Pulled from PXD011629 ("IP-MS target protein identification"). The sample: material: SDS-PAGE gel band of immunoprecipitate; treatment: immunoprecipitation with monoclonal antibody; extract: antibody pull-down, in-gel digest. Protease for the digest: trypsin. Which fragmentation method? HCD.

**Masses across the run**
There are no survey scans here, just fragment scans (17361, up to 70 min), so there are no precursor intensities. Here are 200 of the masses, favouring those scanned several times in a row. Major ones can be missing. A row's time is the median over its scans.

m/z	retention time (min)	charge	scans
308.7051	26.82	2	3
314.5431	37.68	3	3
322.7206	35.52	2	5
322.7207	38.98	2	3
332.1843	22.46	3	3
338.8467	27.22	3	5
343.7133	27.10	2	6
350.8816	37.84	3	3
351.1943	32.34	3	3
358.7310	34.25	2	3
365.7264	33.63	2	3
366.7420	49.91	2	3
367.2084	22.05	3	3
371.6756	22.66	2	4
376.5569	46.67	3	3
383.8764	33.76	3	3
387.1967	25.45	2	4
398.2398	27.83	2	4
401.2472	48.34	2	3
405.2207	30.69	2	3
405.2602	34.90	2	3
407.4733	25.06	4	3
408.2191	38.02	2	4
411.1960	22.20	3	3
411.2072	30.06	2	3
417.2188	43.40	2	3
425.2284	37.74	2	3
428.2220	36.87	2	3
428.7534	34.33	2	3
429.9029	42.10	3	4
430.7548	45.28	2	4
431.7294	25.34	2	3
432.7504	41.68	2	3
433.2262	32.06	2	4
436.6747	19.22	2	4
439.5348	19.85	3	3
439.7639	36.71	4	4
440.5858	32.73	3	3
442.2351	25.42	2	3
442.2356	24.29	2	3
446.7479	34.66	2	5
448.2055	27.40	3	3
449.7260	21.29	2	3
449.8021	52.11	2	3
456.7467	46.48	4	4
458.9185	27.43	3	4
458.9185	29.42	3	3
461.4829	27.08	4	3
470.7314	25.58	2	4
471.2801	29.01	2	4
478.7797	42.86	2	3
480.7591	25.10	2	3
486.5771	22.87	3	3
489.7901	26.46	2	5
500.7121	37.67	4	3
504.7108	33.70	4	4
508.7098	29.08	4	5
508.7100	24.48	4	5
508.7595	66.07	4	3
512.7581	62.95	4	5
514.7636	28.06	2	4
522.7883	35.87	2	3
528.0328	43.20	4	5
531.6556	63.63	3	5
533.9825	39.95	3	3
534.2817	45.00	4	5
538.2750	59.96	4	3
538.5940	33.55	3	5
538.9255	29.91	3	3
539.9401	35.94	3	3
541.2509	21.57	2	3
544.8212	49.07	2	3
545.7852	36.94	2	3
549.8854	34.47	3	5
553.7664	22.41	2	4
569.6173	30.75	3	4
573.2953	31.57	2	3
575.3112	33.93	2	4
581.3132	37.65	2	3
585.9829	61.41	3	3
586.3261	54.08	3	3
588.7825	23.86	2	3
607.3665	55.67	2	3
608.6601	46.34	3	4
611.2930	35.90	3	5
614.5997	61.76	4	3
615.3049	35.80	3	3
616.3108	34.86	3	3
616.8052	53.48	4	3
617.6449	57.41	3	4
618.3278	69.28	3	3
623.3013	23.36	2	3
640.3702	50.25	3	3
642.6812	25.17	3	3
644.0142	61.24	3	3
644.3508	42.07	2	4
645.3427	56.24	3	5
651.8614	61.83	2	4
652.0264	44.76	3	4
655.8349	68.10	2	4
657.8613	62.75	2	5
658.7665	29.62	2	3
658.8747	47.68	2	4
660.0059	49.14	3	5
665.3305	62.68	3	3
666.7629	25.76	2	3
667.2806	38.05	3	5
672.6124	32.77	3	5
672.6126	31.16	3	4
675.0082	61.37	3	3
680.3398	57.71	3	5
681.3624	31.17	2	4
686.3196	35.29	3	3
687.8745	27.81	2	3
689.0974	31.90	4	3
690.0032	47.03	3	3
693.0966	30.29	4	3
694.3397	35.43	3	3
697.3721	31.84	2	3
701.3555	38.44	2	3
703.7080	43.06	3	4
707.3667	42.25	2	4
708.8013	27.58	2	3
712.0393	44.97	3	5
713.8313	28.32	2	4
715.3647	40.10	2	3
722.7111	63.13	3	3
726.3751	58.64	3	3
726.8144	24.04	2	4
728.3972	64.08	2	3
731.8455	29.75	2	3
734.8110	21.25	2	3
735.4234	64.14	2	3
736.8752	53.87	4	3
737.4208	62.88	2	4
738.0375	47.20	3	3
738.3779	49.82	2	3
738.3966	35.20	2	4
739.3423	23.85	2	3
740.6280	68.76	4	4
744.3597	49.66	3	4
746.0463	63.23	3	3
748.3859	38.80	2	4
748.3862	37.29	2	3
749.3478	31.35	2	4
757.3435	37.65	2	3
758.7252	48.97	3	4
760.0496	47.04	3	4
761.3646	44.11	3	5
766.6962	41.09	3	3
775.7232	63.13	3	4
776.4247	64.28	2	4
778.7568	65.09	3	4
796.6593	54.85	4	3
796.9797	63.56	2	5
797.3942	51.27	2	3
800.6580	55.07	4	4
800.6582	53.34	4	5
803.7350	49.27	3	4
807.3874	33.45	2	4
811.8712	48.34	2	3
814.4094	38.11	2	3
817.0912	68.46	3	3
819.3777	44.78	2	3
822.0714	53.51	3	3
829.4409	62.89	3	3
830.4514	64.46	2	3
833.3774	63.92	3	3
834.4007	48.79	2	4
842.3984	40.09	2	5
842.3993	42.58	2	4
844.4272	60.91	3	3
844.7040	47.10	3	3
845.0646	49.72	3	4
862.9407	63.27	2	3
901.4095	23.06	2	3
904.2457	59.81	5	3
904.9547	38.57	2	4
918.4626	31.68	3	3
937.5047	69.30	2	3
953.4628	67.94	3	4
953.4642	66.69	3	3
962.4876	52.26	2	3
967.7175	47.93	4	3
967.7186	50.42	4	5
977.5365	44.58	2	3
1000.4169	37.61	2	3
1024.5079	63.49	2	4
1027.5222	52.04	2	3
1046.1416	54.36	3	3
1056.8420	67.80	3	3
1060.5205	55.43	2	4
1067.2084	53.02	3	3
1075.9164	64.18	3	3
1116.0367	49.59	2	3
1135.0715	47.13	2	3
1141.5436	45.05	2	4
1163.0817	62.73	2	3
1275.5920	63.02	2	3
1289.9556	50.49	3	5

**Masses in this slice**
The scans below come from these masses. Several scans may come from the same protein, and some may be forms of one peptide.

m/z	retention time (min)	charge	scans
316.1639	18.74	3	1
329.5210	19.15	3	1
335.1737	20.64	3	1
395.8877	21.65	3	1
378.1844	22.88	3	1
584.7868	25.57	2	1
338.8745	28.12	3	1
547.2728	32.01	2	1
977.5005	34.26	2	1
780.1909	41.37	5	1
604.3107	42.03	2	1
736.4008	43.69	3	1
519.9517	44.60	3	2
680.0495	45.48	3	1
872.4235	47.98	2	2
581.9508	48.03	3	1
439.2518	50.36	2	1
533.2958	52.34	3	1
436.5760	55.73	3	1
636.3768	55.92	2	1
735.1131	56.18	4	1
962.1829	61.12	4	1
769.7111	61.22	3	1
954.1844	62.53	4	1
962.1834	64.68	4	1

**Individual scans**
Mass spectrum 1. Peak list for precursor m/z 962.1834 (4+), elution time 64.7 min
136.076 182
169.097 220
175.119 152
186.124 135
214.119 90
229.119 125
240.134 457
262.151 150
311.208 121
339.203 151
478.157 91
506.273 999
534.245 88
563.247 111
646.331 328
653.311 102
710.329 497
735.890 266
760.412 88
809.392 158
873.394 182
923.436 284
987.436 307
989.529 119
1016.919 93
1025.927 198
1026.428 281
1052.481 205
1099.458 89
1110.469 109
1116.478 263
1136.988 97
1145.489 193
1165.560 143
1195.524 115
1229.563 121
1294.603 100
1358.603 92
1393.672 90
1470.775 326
Ion assignments:
- 175.119: y1
- 262.151: y2
- 506.273: y4
- 653.311: y5
- 710.329: y6
- 873.394: y7
- 987.436: y8
- 1116.478: y9
- 1229.563: y10
- 1358.603: y11
- 478.157: b4
- 1025.927: b18(2+)
- 1145.489: b21(2+)
- 646.331: y6-CH4SO
- 809.392: y7-CH4SO
- 923.436: y8-CH4SO
- 1052.481: y9-CH4SO
- 1099.458: y9-NH3
- 1165.560: y10-CH4SO
- 1294.603: y11-CH4SO
- 1393.672: y12-CH4SO
- 1016.919: b18-H2O(2+)
- 169.097: AP internal
- 229.119: VE internal
- 240.134: APA internal
- 339.203: PAAV internal
- 136.076: immonium Y
- 1026.428: b18(2+) 13C
Leading candidate: GSDW(diox)LGDQDAIHYMTEQAPAAVVELENYGM(ox)PFSR
How sure: speculative, 35%
Also possible: anything else - fair, 65%

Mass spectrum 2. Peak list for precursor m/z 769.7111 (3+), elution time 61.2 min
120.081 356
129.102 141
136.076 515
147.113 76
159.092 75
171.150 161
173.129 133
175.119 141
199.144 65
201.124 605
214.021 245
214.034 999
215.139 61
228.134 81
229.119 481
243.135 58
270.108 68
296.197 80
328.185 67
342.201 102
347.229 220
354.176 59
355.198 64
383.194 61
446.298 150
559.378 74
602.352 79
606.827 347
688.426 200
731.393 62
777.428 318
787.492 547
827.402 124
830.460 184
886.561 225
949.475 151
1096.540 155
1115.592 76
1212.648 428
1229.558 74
Ion assignments:
- 147.113: y1
- 347.229: y3
- 446.298: y4
- 559.378: y5
- 688.426: y6
- 787.492: y7
- 886.561: y8
- 129.102: y1-H2O
- 215.139: y4-NH3(2+)
- 328.185: VVE internal
- 342.201: VEL internal
- 120.081: immonium F
- 136.076: immonium Y
Leading candidate: FADDM(ox)YSLYGGNAVVELVTVK
How sure: good, 90%

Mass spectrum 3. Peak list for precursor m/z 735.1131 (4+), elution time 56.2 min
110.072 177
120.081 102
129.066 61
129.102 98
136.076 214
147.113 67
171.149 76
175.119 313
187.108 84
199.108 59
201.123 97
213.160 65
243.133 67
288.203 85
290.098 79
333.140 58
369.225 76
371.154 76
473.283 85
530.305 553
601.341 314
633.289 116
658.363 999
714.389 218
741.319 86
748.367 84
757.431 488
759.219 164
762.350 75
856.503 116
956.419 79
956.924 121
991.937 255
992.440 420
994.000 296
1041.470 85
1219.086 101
Ion assignments:
- 175.119: y1
- 288.203: y2
- 473.283: y5
- 530.305: y6
- 601.341: y7
- 658.363: y8
- 757.431: y9
- 856.503: y10
- 994.000: y20(2+)
- 187.108: b2
- 956.419: b17(2+)
- 991.937: b18(2+)
- 1041.470: b19(2+)
- 371.154: b4-H2O
- 129.066: GA internal
- 201.123: SI internal
- 290.098: SDS internal
- 110.072: immonium H
- 120.081: immonium F
- 136.076: immonium Y
- 956.924: b17(2+) 13C
- 992.440: b18(2+) 13C
Leading candidate: VSDSISAQYPVVDHEFDAVVVGAGGAGLR + a sodium ion in place of a proton (+21.982 Da) (site open)
How sure: tentative, 40%
Also possible: anything else - tentative, 60%

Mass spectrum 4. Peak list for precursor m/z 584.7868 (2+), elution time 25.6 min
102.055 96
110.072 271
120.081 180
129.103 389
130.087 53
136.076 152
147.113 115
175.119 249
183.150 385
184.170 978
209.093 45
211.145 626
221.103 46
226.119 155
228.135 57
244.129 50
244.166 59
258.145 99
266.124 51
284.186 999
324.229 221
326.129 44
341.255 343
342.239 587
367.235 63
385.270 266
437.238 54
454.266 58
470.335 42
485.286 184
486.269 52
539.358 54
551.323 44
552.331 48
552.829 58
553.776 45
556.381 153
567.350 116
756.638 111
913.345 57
Ion assignments: no ion series assigned
Leading candidate: not identified

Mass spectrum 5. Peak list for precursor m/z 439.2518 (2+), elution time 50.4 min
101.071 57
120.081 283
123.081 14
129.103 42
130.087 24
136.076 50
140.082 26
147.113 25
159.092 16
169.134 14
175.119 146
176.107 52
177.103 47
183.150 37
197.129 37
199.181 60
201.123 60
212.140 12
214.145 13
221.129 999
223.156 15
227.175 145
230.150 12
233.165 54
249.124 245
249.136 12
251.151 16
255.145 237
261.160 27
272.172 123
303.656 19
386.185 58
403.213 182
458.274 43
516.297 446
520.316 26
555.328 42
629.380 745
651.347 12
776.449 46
Ion assignments:
- 175.119: y1
- 272.172: y2
- 403.213: y3
- 516.297: y4
- 629.380: y5
- 776.449: y6
- 249.124: b2
- 255.145: y2-NH3
- 386.185: y3-NH3
- 221.129: a2
- 199.181: LL-CO internal
- 227.175: LL internal
- 233.165: FL-CO internal
- 261.160: FL internal
- 120.081: immonium F
Leading candidate: TFLLMPR
How sure: firm, 99%

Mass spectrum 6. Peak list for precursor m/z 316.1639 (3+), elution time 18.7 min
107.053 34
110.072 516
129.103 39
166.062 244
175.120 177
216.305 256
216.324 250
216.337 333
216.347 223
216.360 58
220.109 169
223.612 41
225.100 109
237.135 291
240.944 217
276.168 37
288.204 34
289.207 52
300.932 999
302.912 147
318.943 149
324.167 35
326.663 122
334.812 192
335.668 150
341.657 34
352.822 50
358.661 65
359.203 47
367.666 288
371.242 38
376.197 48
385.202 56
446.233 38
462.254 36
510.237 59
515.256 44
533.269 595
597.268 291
Ion assignments:
- 175.120: y1
- 276.168: y2
- 510.237: y4
- 597.268: y5
- 367.666: y6(2+)
- 359.203: y3-CH4SO
- 533.269: y5-CH4SO
- 335.668: y6-CH4SO(2+)
- 358.661: y6-H2O(2+)
- 324.167: VHS internal
- 110.072: immonium H
Leading candidate: IVHSSM(ox)TR
How sure: firm, 99%

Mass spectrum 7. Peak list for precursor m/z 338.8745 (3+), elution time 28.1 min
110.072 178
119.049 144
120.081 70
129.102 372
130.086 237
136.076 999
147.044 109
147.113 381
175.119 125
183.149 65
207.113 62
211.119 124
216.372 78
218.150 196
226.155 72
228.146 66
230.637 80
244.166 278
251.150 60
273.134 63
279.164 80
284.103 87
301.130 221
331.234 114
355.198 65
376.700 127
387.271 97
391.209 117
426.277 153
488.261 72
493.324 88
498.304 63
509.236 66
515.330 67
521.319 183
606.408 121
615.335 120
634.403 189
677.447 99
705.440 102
Ion assignments:
- 147.113: y1
- 218.150: y2
- 331.234: y3
- 426.277: y8(2+)
- 391.209: b3
- 488.261: b4
- 129.102: y1-H2O
- 130.086: y1-NH3
- 207.113: a2
- 136.076: immonium Y
Leading candidate: YARPPVLAK
How sure: firm, 99%

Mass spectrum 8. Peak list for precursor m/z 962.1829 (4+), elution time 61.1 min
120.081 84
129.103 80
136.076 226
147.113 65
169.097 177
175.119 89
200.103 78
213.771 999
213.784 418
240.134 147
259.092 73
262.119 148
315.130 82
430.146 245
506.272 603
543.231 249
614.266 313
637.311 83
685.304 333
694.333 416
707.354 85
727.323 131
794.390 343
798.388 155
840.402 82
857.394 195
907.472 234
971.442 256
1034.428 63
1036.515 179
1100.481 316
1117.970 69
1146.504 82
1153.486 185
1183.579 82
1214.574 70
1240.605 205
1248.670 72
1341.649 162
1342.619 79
Ion assignments:
- 175.119: y1
- 506.272: y4
- 637.311: y5
- 694.333: y6
- 857.394: y7
- 971.442: y8
- 1100.481: y9
- 1342.619: y11
- 1117.970: b20(2+)
- 1153.486: b21(2+)
- 240.134: APA internal
- 315.130: QDA internal
- 120.081: immonium F
- 136.076: immonium Y
Leading candidate: GSDW(diox)LGDQDAIHYM(ox)TEQAPAAVVELENYGMPFSR
How sure: speculative, 30%
Also possible: anything else - fair, 70%

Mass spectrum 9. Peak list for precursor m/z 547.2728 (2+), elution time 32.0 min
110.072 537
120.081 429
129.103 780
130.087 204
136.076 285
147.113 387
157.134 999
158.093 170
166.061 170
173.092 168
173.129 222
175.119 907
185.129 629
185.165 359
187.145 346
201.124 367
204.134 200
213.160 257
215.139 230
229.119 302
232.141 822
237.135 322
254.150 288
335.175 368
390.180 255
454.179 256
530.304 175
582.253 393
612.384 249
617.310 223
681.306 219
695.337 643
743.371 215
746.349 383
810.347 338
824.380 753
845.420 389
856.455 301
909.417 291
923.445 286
Ion assignments:
- 147.113: y1
- 454.179: y3
- 681.306: y5
- 810.347: y6
- 909.417: y7
- 185.129: b2
- 129.103: y1-H2O
- 130.087: y1-NH3
- 390.180: y3-CH4SO
- 617.310: y5-CH4SO
- 746.349: y6-CH4SO
- 845.420: y7-CH4SO
- 157.134: a2
Leading candidate: ALVENLC(cam)M(ox)K
How sure: firm, 99%
Apparently also in the isolation window: ATVELYEDR, charge 2, m/z 548.27; its peaks: b2 173.092, y1 175.119, y4 582.253, y5 695.337, y6 824.380, y7 923.445

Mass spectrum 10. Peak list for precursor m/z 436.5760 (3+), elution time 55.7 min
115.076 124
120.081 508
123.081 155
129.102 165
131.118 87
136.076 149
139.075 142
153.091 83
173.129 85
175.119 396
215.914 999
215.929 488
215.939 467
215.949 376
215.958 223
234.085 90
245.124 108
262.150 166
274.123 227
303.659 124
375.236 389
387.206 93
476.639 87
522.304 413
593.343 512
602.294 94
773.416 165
Ion assignments:
- 175.119: y1
- 262.150: y2
- 375.236: y3
- 522.304: y4
- 593.343: y5
- 274.123: b2
- 387.206: b3
- 602.294: b5
- 245.124: y2-NH3
- 120.081: immonium F
Leading candidate: LC(cam)LQSIAFISR
How sure: firm, 99%

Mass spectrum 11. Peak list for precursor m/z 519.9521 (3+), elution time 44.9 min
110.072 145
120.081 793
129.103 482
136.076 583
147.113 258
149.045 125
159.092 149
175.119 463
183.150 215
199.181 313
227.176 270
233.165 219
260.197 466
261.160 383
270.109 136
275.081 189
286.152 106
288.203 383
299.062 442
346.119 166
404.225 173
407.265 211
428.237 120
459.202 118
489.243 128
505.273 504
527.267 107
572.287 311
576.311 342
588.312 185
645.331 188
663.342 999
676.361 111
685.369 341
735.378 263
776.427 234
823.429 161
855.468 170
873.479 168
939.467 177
Ion assignments:
- 175.119: y1
- 404.225: y3
- 505.273: y4
- 576.311: y5
- 663.342: y6
- 776.427: y7
- 873.479: y8
- 227.176: b2
- 685.369: b7
- 286.152: y2-NH3
- 645.331: y6-H2O
- 855.468: y8-H2O
- 428.237: y8-H2O(2+)
- 199.181: a2
- 275.081: C(cam)GG internal
- 346.119: C(cam)GGA internal
Leading candidate: LLLC(cam)GGAPLSATTQR
How sure: firm, 99%

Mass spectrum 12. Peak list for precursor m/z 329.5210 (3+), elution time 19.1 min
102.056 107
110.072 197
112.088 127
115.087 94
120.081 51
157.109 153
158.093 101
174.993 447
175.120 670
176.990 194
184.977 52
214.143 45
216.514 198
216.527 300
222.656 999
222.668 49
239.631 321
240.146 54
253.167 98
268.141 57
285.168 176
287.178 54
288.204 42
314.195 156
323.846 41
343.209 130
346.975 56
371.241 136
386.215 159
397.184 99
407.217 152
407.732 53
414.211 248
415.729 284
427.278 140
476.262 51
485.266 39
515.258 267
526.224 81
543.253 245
Ion assignments:
- 175.120: y1
- 222.656: y3(2+)
- 287.178: y4(2+)
- 415.729: y6(2+)
- 285.168: b2
- 414.211: b3
- 543.253: b4
- 157.109: y1-H2O
- 158.093: y1-NH3
- 314.195: y2-NH3
- 427.278: y3-NH3
- 214.143: y3-NH3(2+)
- 407.217: y6-NH3(2+)
- 268.141: b2-NH3
- 397.184: b3-NH3
- 526.224: b4-NH3
- 386.215: a3
- 515.258: a4
- 323.846: p-NH3(3+)
- 102.056: immonium E
- 112.088: immonium R-NH3
Leading candidate: RQEELRR
How sure: good, 85%
Also possible: anything else - speculative, 15%

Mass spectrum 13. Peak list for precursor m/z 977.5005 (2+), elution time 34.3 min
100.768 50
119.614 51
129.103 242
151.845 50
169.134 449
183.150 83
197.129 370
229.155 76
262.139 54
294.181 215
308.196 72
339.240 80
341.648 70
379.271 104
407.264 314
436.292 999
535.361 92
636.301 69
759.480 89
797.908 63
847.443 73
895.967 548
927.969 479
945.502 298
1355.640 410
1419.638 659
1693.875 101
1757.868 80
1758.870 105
Ion assignments:
- 262.139: y2
- 636.301: y5
- 1419.638: y13
- 1757.868: y16
- 927.969: y17(2+)
- 197.129: b2
- 294.181: b3
- 407.264: b4
- 535.361: b5
- 129.103: y1-H2O
- 1355.640: y13-CH4SO
- 1693.875: y16-CH4SO
- 895.967: y17-CH4SO(2+)
- 169.134: a2
- 379.271: a4
- 945.502: p-CH4SO(2+)
- 308.196: PPI internal
- 339.240: PIK internal
- 436.292: PPIK internal
- 1758.870: y16 13C
Leading candidate: VPPIKPNAGEESVM(ox)NLDK
How sure: good, 90%

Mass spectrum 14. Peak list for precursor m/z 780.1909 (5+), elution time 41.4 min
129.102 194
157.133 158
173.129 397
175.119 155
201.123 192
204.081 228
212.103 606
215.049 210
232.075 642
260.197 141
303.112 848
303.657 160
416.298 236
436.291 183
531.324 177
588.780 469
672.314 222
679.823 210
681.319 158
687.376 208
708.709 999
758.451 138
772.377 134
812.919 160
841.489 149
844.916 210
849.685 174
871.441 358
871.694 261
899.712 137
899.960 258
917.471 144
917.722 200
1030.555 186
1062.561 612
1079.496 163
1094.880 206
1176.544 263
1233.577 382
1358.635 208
Ion assignments:
- 175.119: y1
- 416.298: y3
- 531.324: y4
- 758.451: y6
- 844.916: y15(2+)
- 1062.561: y19(2+)
- 708.709: y19(3+)
- 232.075: b2
- 303.112: b3
- 841.489: y7-CH4SO
- 812.919: y15-CH4SO(2+)
- 899.960: y16-H2O(2+)
- 1030.555: y19-CH4SO(2+)
- 204.081: a2
- 173.129: LS-CO internal
- 201.123: LS internal
- 212.103: PN internal
- 436.291: PPIK internal
Leading candidate: AC(cam)ALSIEESC(cam)RPGDKVPPIKPNAGEESVM(ox)NLDKLR
How sure: tentative, 60%
Also possible: anything else - tentative, 40%

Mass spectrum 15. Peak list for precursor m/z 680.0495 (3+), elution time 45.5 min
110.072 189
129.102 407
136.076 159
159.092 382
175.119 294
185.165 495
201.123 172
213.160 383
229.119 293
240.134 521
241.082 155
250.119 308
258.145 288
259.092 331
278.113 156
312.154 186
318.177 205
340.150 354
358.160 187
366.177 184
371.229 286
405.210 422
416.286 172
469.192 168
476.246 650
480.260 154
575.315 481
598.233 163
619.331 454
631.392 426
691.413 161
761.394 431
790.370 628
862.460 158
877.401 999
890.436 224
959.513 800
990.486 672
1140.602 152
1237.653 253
Ion assignments:
- 175.119: y1
- 631.392: y5
- 862.460: y7
- 959.513: y8
- 480.260: y8(2+)
- 213.160: b2
- 691.413: b6
- 185.165: a2
- 366.177: VEH internal
- 110.072: immonium H
Leading candidate: IVVEHIIM(ox)KPAC(cam)PLFVR
How sure: good, 90%
Apparently also in the isolation window: GSIIISPC(cam)VVC(cam)R, charge 2, m/z 680.86; its peaks: b3 258.145, b4 371.229, y6 790.370, y7 877.401, y8 990.486

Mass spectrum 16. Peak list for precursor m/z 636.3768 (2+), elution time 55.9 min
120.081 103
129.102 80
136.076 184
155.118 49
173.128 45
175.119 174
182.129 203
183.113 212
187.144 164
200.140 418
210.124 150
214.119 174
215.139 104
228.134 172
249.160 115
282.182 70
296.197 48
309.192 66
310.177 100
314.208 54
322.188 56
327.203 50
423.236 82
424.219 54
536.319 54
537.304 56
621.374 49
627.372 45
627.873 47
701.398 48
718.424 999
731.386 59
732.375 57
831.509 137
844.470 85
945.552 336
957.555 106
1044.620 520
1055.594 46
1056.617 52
Ion assignments:
- 175.119: y1
- 621.374: y5
- 718.424: y6
- 831.509: y7
- 945.552: y8
- 1044.620: y9
- 228.134: b2
- 327.203: b3
- 701.398: y6-NH3
- 210.124: b2-H2O
- 309.192: b3-H2O
- 310.177: b3-NH3
- 423.236: b4-H2O
- 424.219: b4-NH3
- 536.319: b5-H2O
- 537.304: b5-NH3
- 200.140: a2
- 627.372: p-H2O(2+)
- 214.119: VN internal
- 120.081: immonium F
- 627.873: p-H2O(2+) 13C
Leading candidate: QVVNIPSFIVR
How sure: firm, 99%

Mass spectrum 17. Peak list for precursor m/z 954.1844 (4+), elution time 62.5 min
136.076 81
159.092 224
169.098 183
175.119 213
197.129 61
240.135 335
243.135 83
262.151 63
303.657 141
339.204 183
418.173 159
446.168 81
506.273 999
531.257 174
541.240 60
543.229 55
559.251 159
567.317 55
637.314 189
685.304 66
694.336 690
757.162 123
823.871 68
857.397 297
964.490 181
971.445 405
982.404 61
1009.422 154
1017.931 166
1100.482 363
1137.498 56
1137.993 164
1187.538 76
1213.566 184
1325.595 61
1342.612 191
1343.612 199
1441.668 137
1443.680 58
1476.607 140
Ion assignments:
- 175.119: y1
- 262.151: y2
- 506.273: y4
- 637.314: y5
- 694.336: y6
- 857.397: y7
- 971.445: y8
- 1100.482: y9
- 1213.566: y10
- 1342.612: y11
- 1441.668: y12
- 446.168: b4
- 559.251: b5
- 982.404: b17(2+)
- 1017.931: b18(2+)
- 1137.498: b21(2+)
- 1325.595: y11-NH3
- 541.240: b5-H2O
- 1009.422: b18-NH3(2+)
- 418.173: a4
- 531.257: a5
- 169.098: AP internal
- 240.135: APA internal
- 243.135: EL internal
- 339.204: PAAV internal
- 567.317: PAAVVE internal
- 136.076: immonium Y
- 159.092: immonium W
- 1343.612: y11 13C
Leading candidate: GSDWLGDQDAIHYM(ox)TEQAPAAVVELENYGMPFSR
How sure: good, 90%

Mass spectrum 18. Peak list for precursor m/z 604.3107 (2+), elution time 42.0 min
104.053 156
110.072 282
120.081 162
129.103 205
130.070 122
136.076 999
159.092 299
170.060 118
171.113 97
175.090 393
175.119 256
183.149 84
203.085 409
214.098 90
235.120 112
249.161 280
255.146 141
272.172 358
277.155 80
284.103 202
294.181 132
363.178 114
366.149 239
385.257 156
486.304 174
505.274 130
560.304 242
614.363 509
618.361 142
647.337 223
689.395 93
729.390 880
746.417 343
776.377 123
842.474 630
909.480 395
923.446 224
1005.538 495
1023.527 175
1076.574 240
Ion assignments:
- 175.119: y1
- 272.172: y2
- 385.257: y3
- 486.304: y4
- 614.363: y5
- 729.390: y6
- 842.474: y7
- 1005.538: y8
- 1076.574: y9
- 203.085: b2
- 366.149: b3
- 255.146: y2-NH3
- 175.090: a2
- 249.161: YL-CO internal
- 277.155: YL internal
- 104.053: immonium M
- 136.076: immonium Y
Leading candidate: MAYLDQTLPR
How sure: firm, 99%
Apparently also in the isolation window: WNYGALSSGVR, charge 2, m/z 605.30; its peaks: y5 505.274, y6 618.361, y7 689.395, y8 746.417, y9 909.480, y10 1023.527

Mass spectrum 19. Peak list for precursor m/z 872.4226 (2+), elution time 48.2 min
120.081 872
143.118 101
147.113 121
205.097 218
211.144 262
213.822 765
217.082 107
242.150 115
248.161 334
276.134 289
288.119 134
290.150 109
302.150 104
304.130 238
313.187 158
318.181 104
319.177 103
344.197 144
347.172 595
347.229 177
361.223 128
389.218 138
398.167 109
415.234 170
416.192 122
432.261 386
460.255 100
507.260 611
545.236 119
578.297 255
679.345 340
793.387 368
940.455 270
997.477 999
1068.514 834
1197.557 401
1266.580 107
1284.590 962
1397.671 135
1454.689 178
Ion assignments:
- 147.113: y1
- 248.161: y2
- 347.229: y3
- 507.260: y4
- 578.297: y5
- 679.345: y6
- 793.387: y7
- 940.455: y8
- 997.477: y9
- 1068.514: y10
- 1197.557: y11
- 1284.590: y12
- 1397.671: y13
- 1454.689: y14
- 290.150: b3
- 347.172: b4
- 460.255: b5
- 1266.580: y12-H2O
- 319.177: a4
- 432.261: a5
- 205.097: FG internal
- 217.082: SE internal
- 276.134: AFG internal
- 288.119: SEA internal
- 318.181: FGL internal
- 389.218: AFGL internal
- 120.081: immonium F
Leading candidate: AAFGLSEAGFNTAC(cam)VTK
How sure: firm, 99%

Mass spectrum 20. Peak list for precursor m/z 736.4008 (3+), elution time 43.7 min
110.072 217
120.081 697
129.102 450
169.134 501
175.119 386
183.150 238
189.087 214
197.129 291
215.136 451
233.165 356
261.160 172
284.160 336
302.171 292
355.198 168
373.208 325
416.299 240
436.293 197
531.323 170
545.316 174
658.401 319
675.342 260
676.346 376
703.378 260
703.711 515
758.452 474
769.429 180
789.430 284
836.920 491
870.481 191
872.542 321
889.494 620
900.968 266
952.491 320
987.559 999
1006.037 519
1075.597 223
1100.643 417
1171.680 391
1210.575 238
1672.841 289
Against scan 13, this peptide measures about 253.19 Da heavier. Shared peaks include that scan's b2. Shifted by that mass: scan 13's y5 to 889.494 (y7 here), y13 to 1672.841 (y15 here).
Ion assignments:
- 175.119: y1
- 416.299: y3
- 531.323: y4
- 758.452: y6
- 889.494: y7
- 1075.597: y9
- 1672.841: y15
- 836.920: y15(2+)
- 900.968: y16(2+)
- 1006.037: y18(2+)
- 703.378: y19(3+)
- 197.129: b2
- 169.134: a2
- 436.293: PPIK internal
- 703.711: y19(3+) 13C
Leading candidate: VPPIKPNAGEESVMNLDKLR
How sure: good, 90%
Apparently also in the isolation window: TSIAIDTIINQKR, charge 2, m/z 736.93; its peaks: b2 189.087, b3 302.171, b4 373.208, y4 545.316, y5 658.401, y8 987.559, y9 1100.643, y10 1171.680

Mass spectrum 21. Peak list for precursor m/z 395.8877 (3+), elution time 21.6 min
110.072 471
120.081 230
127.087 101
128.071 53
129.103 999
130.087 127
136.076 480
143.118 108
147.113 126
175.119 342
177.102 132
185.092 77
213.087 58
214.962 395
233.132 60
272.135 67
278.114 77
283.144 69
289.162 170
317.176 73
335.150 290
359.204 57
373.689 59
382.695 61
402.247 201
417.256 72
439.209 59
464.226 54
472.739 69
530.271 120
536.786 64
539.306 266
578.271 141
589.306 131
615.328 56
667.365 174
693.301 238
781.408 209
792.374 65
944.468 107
Ion assignments:
- 175.119: y1
- 289.162: y2
- 402.247: y3
- 539.306: y4
- 667.365: y5
- 781.408: y6
- 944.468: y7
- 472.739: y7(2+)
- 536.786: y8(2+)
- 272.135: y2-NH3
- 382.695: y6-NH3(2+)
- 464.226: y7-NH3(2+)
- 278.114: YN internal
- 110.072: immonium H
- 136.076: immonium Y
Leading candidate: LKYNQHINR
How sure: firm, 99%

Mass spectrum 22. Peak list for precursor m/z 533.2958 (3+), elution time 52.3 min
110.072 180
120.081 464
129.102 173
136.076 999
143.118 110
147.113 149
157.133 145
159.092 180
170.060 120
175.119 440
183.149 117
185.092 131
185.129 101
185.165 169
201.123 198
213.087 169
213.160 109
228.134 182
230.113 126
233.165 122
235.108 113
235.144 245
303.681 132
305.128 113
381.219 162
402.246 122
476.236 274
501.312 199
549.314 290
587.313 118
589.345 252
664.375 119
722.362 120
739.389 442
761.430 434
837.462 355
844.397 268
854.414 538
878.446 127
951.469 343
Ion assignments:
- 175.119: y1
- 501.312: y4
- 664.375: y5
- 761.430: y6
- 381.219: y6(2+)
- 837.462: b8
- 233.165: a2
- 120.081: immonium F
- 136.076: immonium Y
Leading candidate: IFAVAATYPYQVVR
How sure: good, 90%

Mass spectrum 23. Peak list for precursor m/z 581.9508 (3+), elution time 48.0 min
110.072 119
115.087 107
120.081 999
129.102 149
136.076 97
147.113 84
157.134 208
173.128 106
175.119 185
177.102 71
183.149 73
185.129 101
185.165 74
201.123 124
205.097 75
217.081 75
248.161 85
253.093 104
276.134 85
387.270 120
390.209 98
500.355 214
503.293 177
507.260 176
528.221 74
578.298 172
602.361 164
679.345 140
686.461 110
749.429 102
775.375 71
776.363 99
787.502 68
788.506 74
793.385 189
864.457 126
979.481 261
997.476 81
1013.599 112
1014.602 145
The same neutral mass as scan 19, at another charge and at about the same time. Shared peaks include that scan's y1, y2, y4, y5, y6, y7 and y9.
Ion assignments:
- 147.113: y1
- 248.161: y2
- 507.260: y4
- 578.298: y5
- 679.345: y6
- 793.385: y7
- 997.476: y9
- 129.102: y1-H2O
- 775.375: y7-H2O
- 776.363: y7-NH3
- 115.087: a2
- 173.128: LS-CO internal
- 177.102: FG-CO internal
- 201.123: LS internal
- 205.097: FG internal
- 217.081: SE internal
- 276.134: AFG internal
- 120.081: immonium F
Leading candidate: AAFGLSEAGFNTAC(cam)VTK
How sure: good, 90%

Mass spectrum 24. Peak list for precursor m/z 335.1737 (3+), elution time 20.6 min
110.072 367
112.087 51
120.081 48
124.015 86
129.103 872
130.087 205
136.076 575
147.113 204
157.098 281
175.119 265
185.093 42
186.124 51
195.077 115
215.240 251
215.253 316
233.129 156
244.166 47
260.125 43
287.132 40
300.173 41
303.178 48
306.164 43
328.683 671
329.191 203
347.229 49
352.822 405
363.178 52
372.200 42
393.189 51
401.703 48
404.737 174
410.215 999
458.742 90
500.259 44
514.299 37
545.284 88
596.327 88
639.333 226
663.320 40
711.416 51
Ion assignments:
- 175.119: y1
- 329.191: y3
- 300.173: y6(2+)
- 328.683: y7(2+)
- 410.215: y8(2+)
- 458.742: y9(2+)
- 306.164: y9(3+)
- 185.093: b2
- 639.333: y7-NH3
- 401.703: y8-NH3(2+)
- 157.098: a2
- 112.087: immonium R-NH3
- 136.076: immonium Y
Leading candidate: SPYGGGRPGR
How sure: good, 95%

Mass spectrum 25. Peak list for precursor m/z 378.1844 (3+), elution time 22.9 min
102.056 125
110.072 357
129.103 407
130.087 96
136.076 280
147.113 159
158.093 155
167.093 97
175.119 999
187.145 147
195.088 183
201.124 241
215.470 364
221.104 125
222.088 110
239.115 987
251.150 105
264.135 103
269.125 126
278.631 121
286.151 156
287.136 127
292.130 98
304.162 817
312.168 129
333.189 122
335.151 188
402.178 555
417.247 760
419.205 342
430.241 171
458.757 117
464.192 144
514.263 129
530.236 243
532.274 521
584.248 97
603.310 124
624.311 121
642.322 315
Ion assignments:
- 175.119: y1
- 304.162: y2
- 417.247: y3
- 532.274: y4
- 603.310: y5
- 239.115: b2
- 402.178: b3
- 530.236: b4
- 158.093: y1-NH3
- 286.151: y2-H2O
- 287.136: y2-NH3
- 514.263: y4-H2O
- 221.104: b2-H2O
- 584.248: b5-NH3
- 264.135: YQ-CO internal
- 292.130: YQ internal
- 102.056: immonium E
- 110.072: immonium H
- 136.076: immonium Y
Leading candidate: THYQADIER
How sure: firm, 99%

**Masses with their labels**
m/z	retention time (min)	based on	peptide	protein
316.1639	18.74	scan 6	IVHSSM(ox)TR	PGAM5
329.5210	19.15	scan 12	RQEELRR	-
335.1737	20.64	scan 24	SPYGGGRPGR	RPS9
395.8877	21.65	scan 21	LKYNQHINR	SLC25A32
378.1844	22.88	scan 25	THYQADIER	ACSL3
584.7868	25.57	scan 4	unknown	-
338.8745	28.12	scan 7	YARPPVLAK	DDX12P (or a close relative)
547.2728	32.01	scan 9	ALVENLC(cam)M(ox)K	DDX12P (or a close relative)
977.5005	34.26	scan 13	VPPIKPNAGEESVM(ox)NLDK	SDHA
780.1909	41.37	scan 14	AC(cam)ALSIEESC(cam)RPGDKVPPIKPNAGEESVM(ox)NLDKLR (uncertain)	SDHA, if the peptide is right
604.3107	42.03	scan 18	MAYLDQTLPR	DDX12P (or a close relative)
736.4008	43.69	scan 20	VPPIKPNAGEESVMNLDKLR	SDHA
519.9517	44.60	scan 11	LLLC(cam)GGAPLSATTQR	ACSL3
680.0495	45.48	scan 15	IVVEHIIM(ox)KPAC(cam)PLFVR	TMEM33
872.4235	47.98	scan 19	AAFGLSEAGFNTAC(cam)VTK	SDHA
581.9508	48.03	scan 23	AAFGLSEAGFNTAC(cam)VTK	SDHA
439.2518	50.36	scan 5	TFLLMPR	SLC43A3
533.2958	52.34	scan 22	IFAVAATYPYQVVR	SLC25A32
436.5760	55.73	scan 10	LC(cam)LQSIAFISR	TMEM33
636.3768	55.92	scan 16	QVVNIPSFIVR	RPS9
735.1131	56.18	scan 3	VSDSISAQYPVVDHEFDAVVVGAGGAGLR with a sodium ion in place of a proton (+21.982 Da) (unlocalised) (only a guess)	SDHA, if the peptide is right
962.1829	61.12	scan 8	GSDW(diox)LGDQDAIHYM(ox)TEQAPAAVVELENYGMPFSR (only a guess)	SDHA, if the peptide is right
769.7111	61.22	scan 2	FADDM(ox)YSLYGGNAVVELVTVK	ATP6AP2
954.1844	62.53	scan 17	GSDWLGDQDAIHYM(ox)TEQAPAAVVELENYGMPFSR	SDHA
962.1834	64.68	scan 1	GSDW(diox)LGDQDAIHYMTEQAPAAVVELENYGM(ox)PFSR (only a guess)	SDHA, if the peptide is right

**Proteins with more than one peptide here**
- Scans 7, 9 and 18: 3 peptides of Putative ATP-dependent DNA helicase DDX12 (DDX12P, Q92771, Homo sapiens). These scans cover residues 831-840, 850-858 and 884-892 of its 950 residues. Each could also come from a close relative.
- Scans 10 and 15: 2 peptides of Transmembrane protein 33 (TMEM33, P57088, Homo sapiens). These scans cover residues 213-229 and 231-241 of its 247 residues.
- Scans 11 and 25: 2 peptides of Fatty acid CoA ligase Acsl3 (ACSL3, O95573, Homo sapiens). These scans cover residues 447-461 and 707-715 of its 720 residues.
- Scans 13, 17, 19, 20 and 23: 4 peptides of Succinate dehydrogenase [ubiquinone] flavoprotein subunit, mitochondrial (SDHA, P31040, Homo sapiens). These scans cover residues 76-92, 129-162 and 481-500 of its 664 residues. Scans 1, 3, 8 and 14 may belong here too.
- Scans 16 and 24: 2 peptides of Small ribosomal subunit protein uS4 (RPS9, P46781, Homo sapiens). These scans cover residues 140-150 and 163-172 of its 194 residues.
- Scans 21 and 22: 2 peptides of Solute carrier family 25 member 32 (SLC25A32, Q9H2D1, Homo sapiens). These scans cover residues 208-216 and 236-249 of its 315 residues.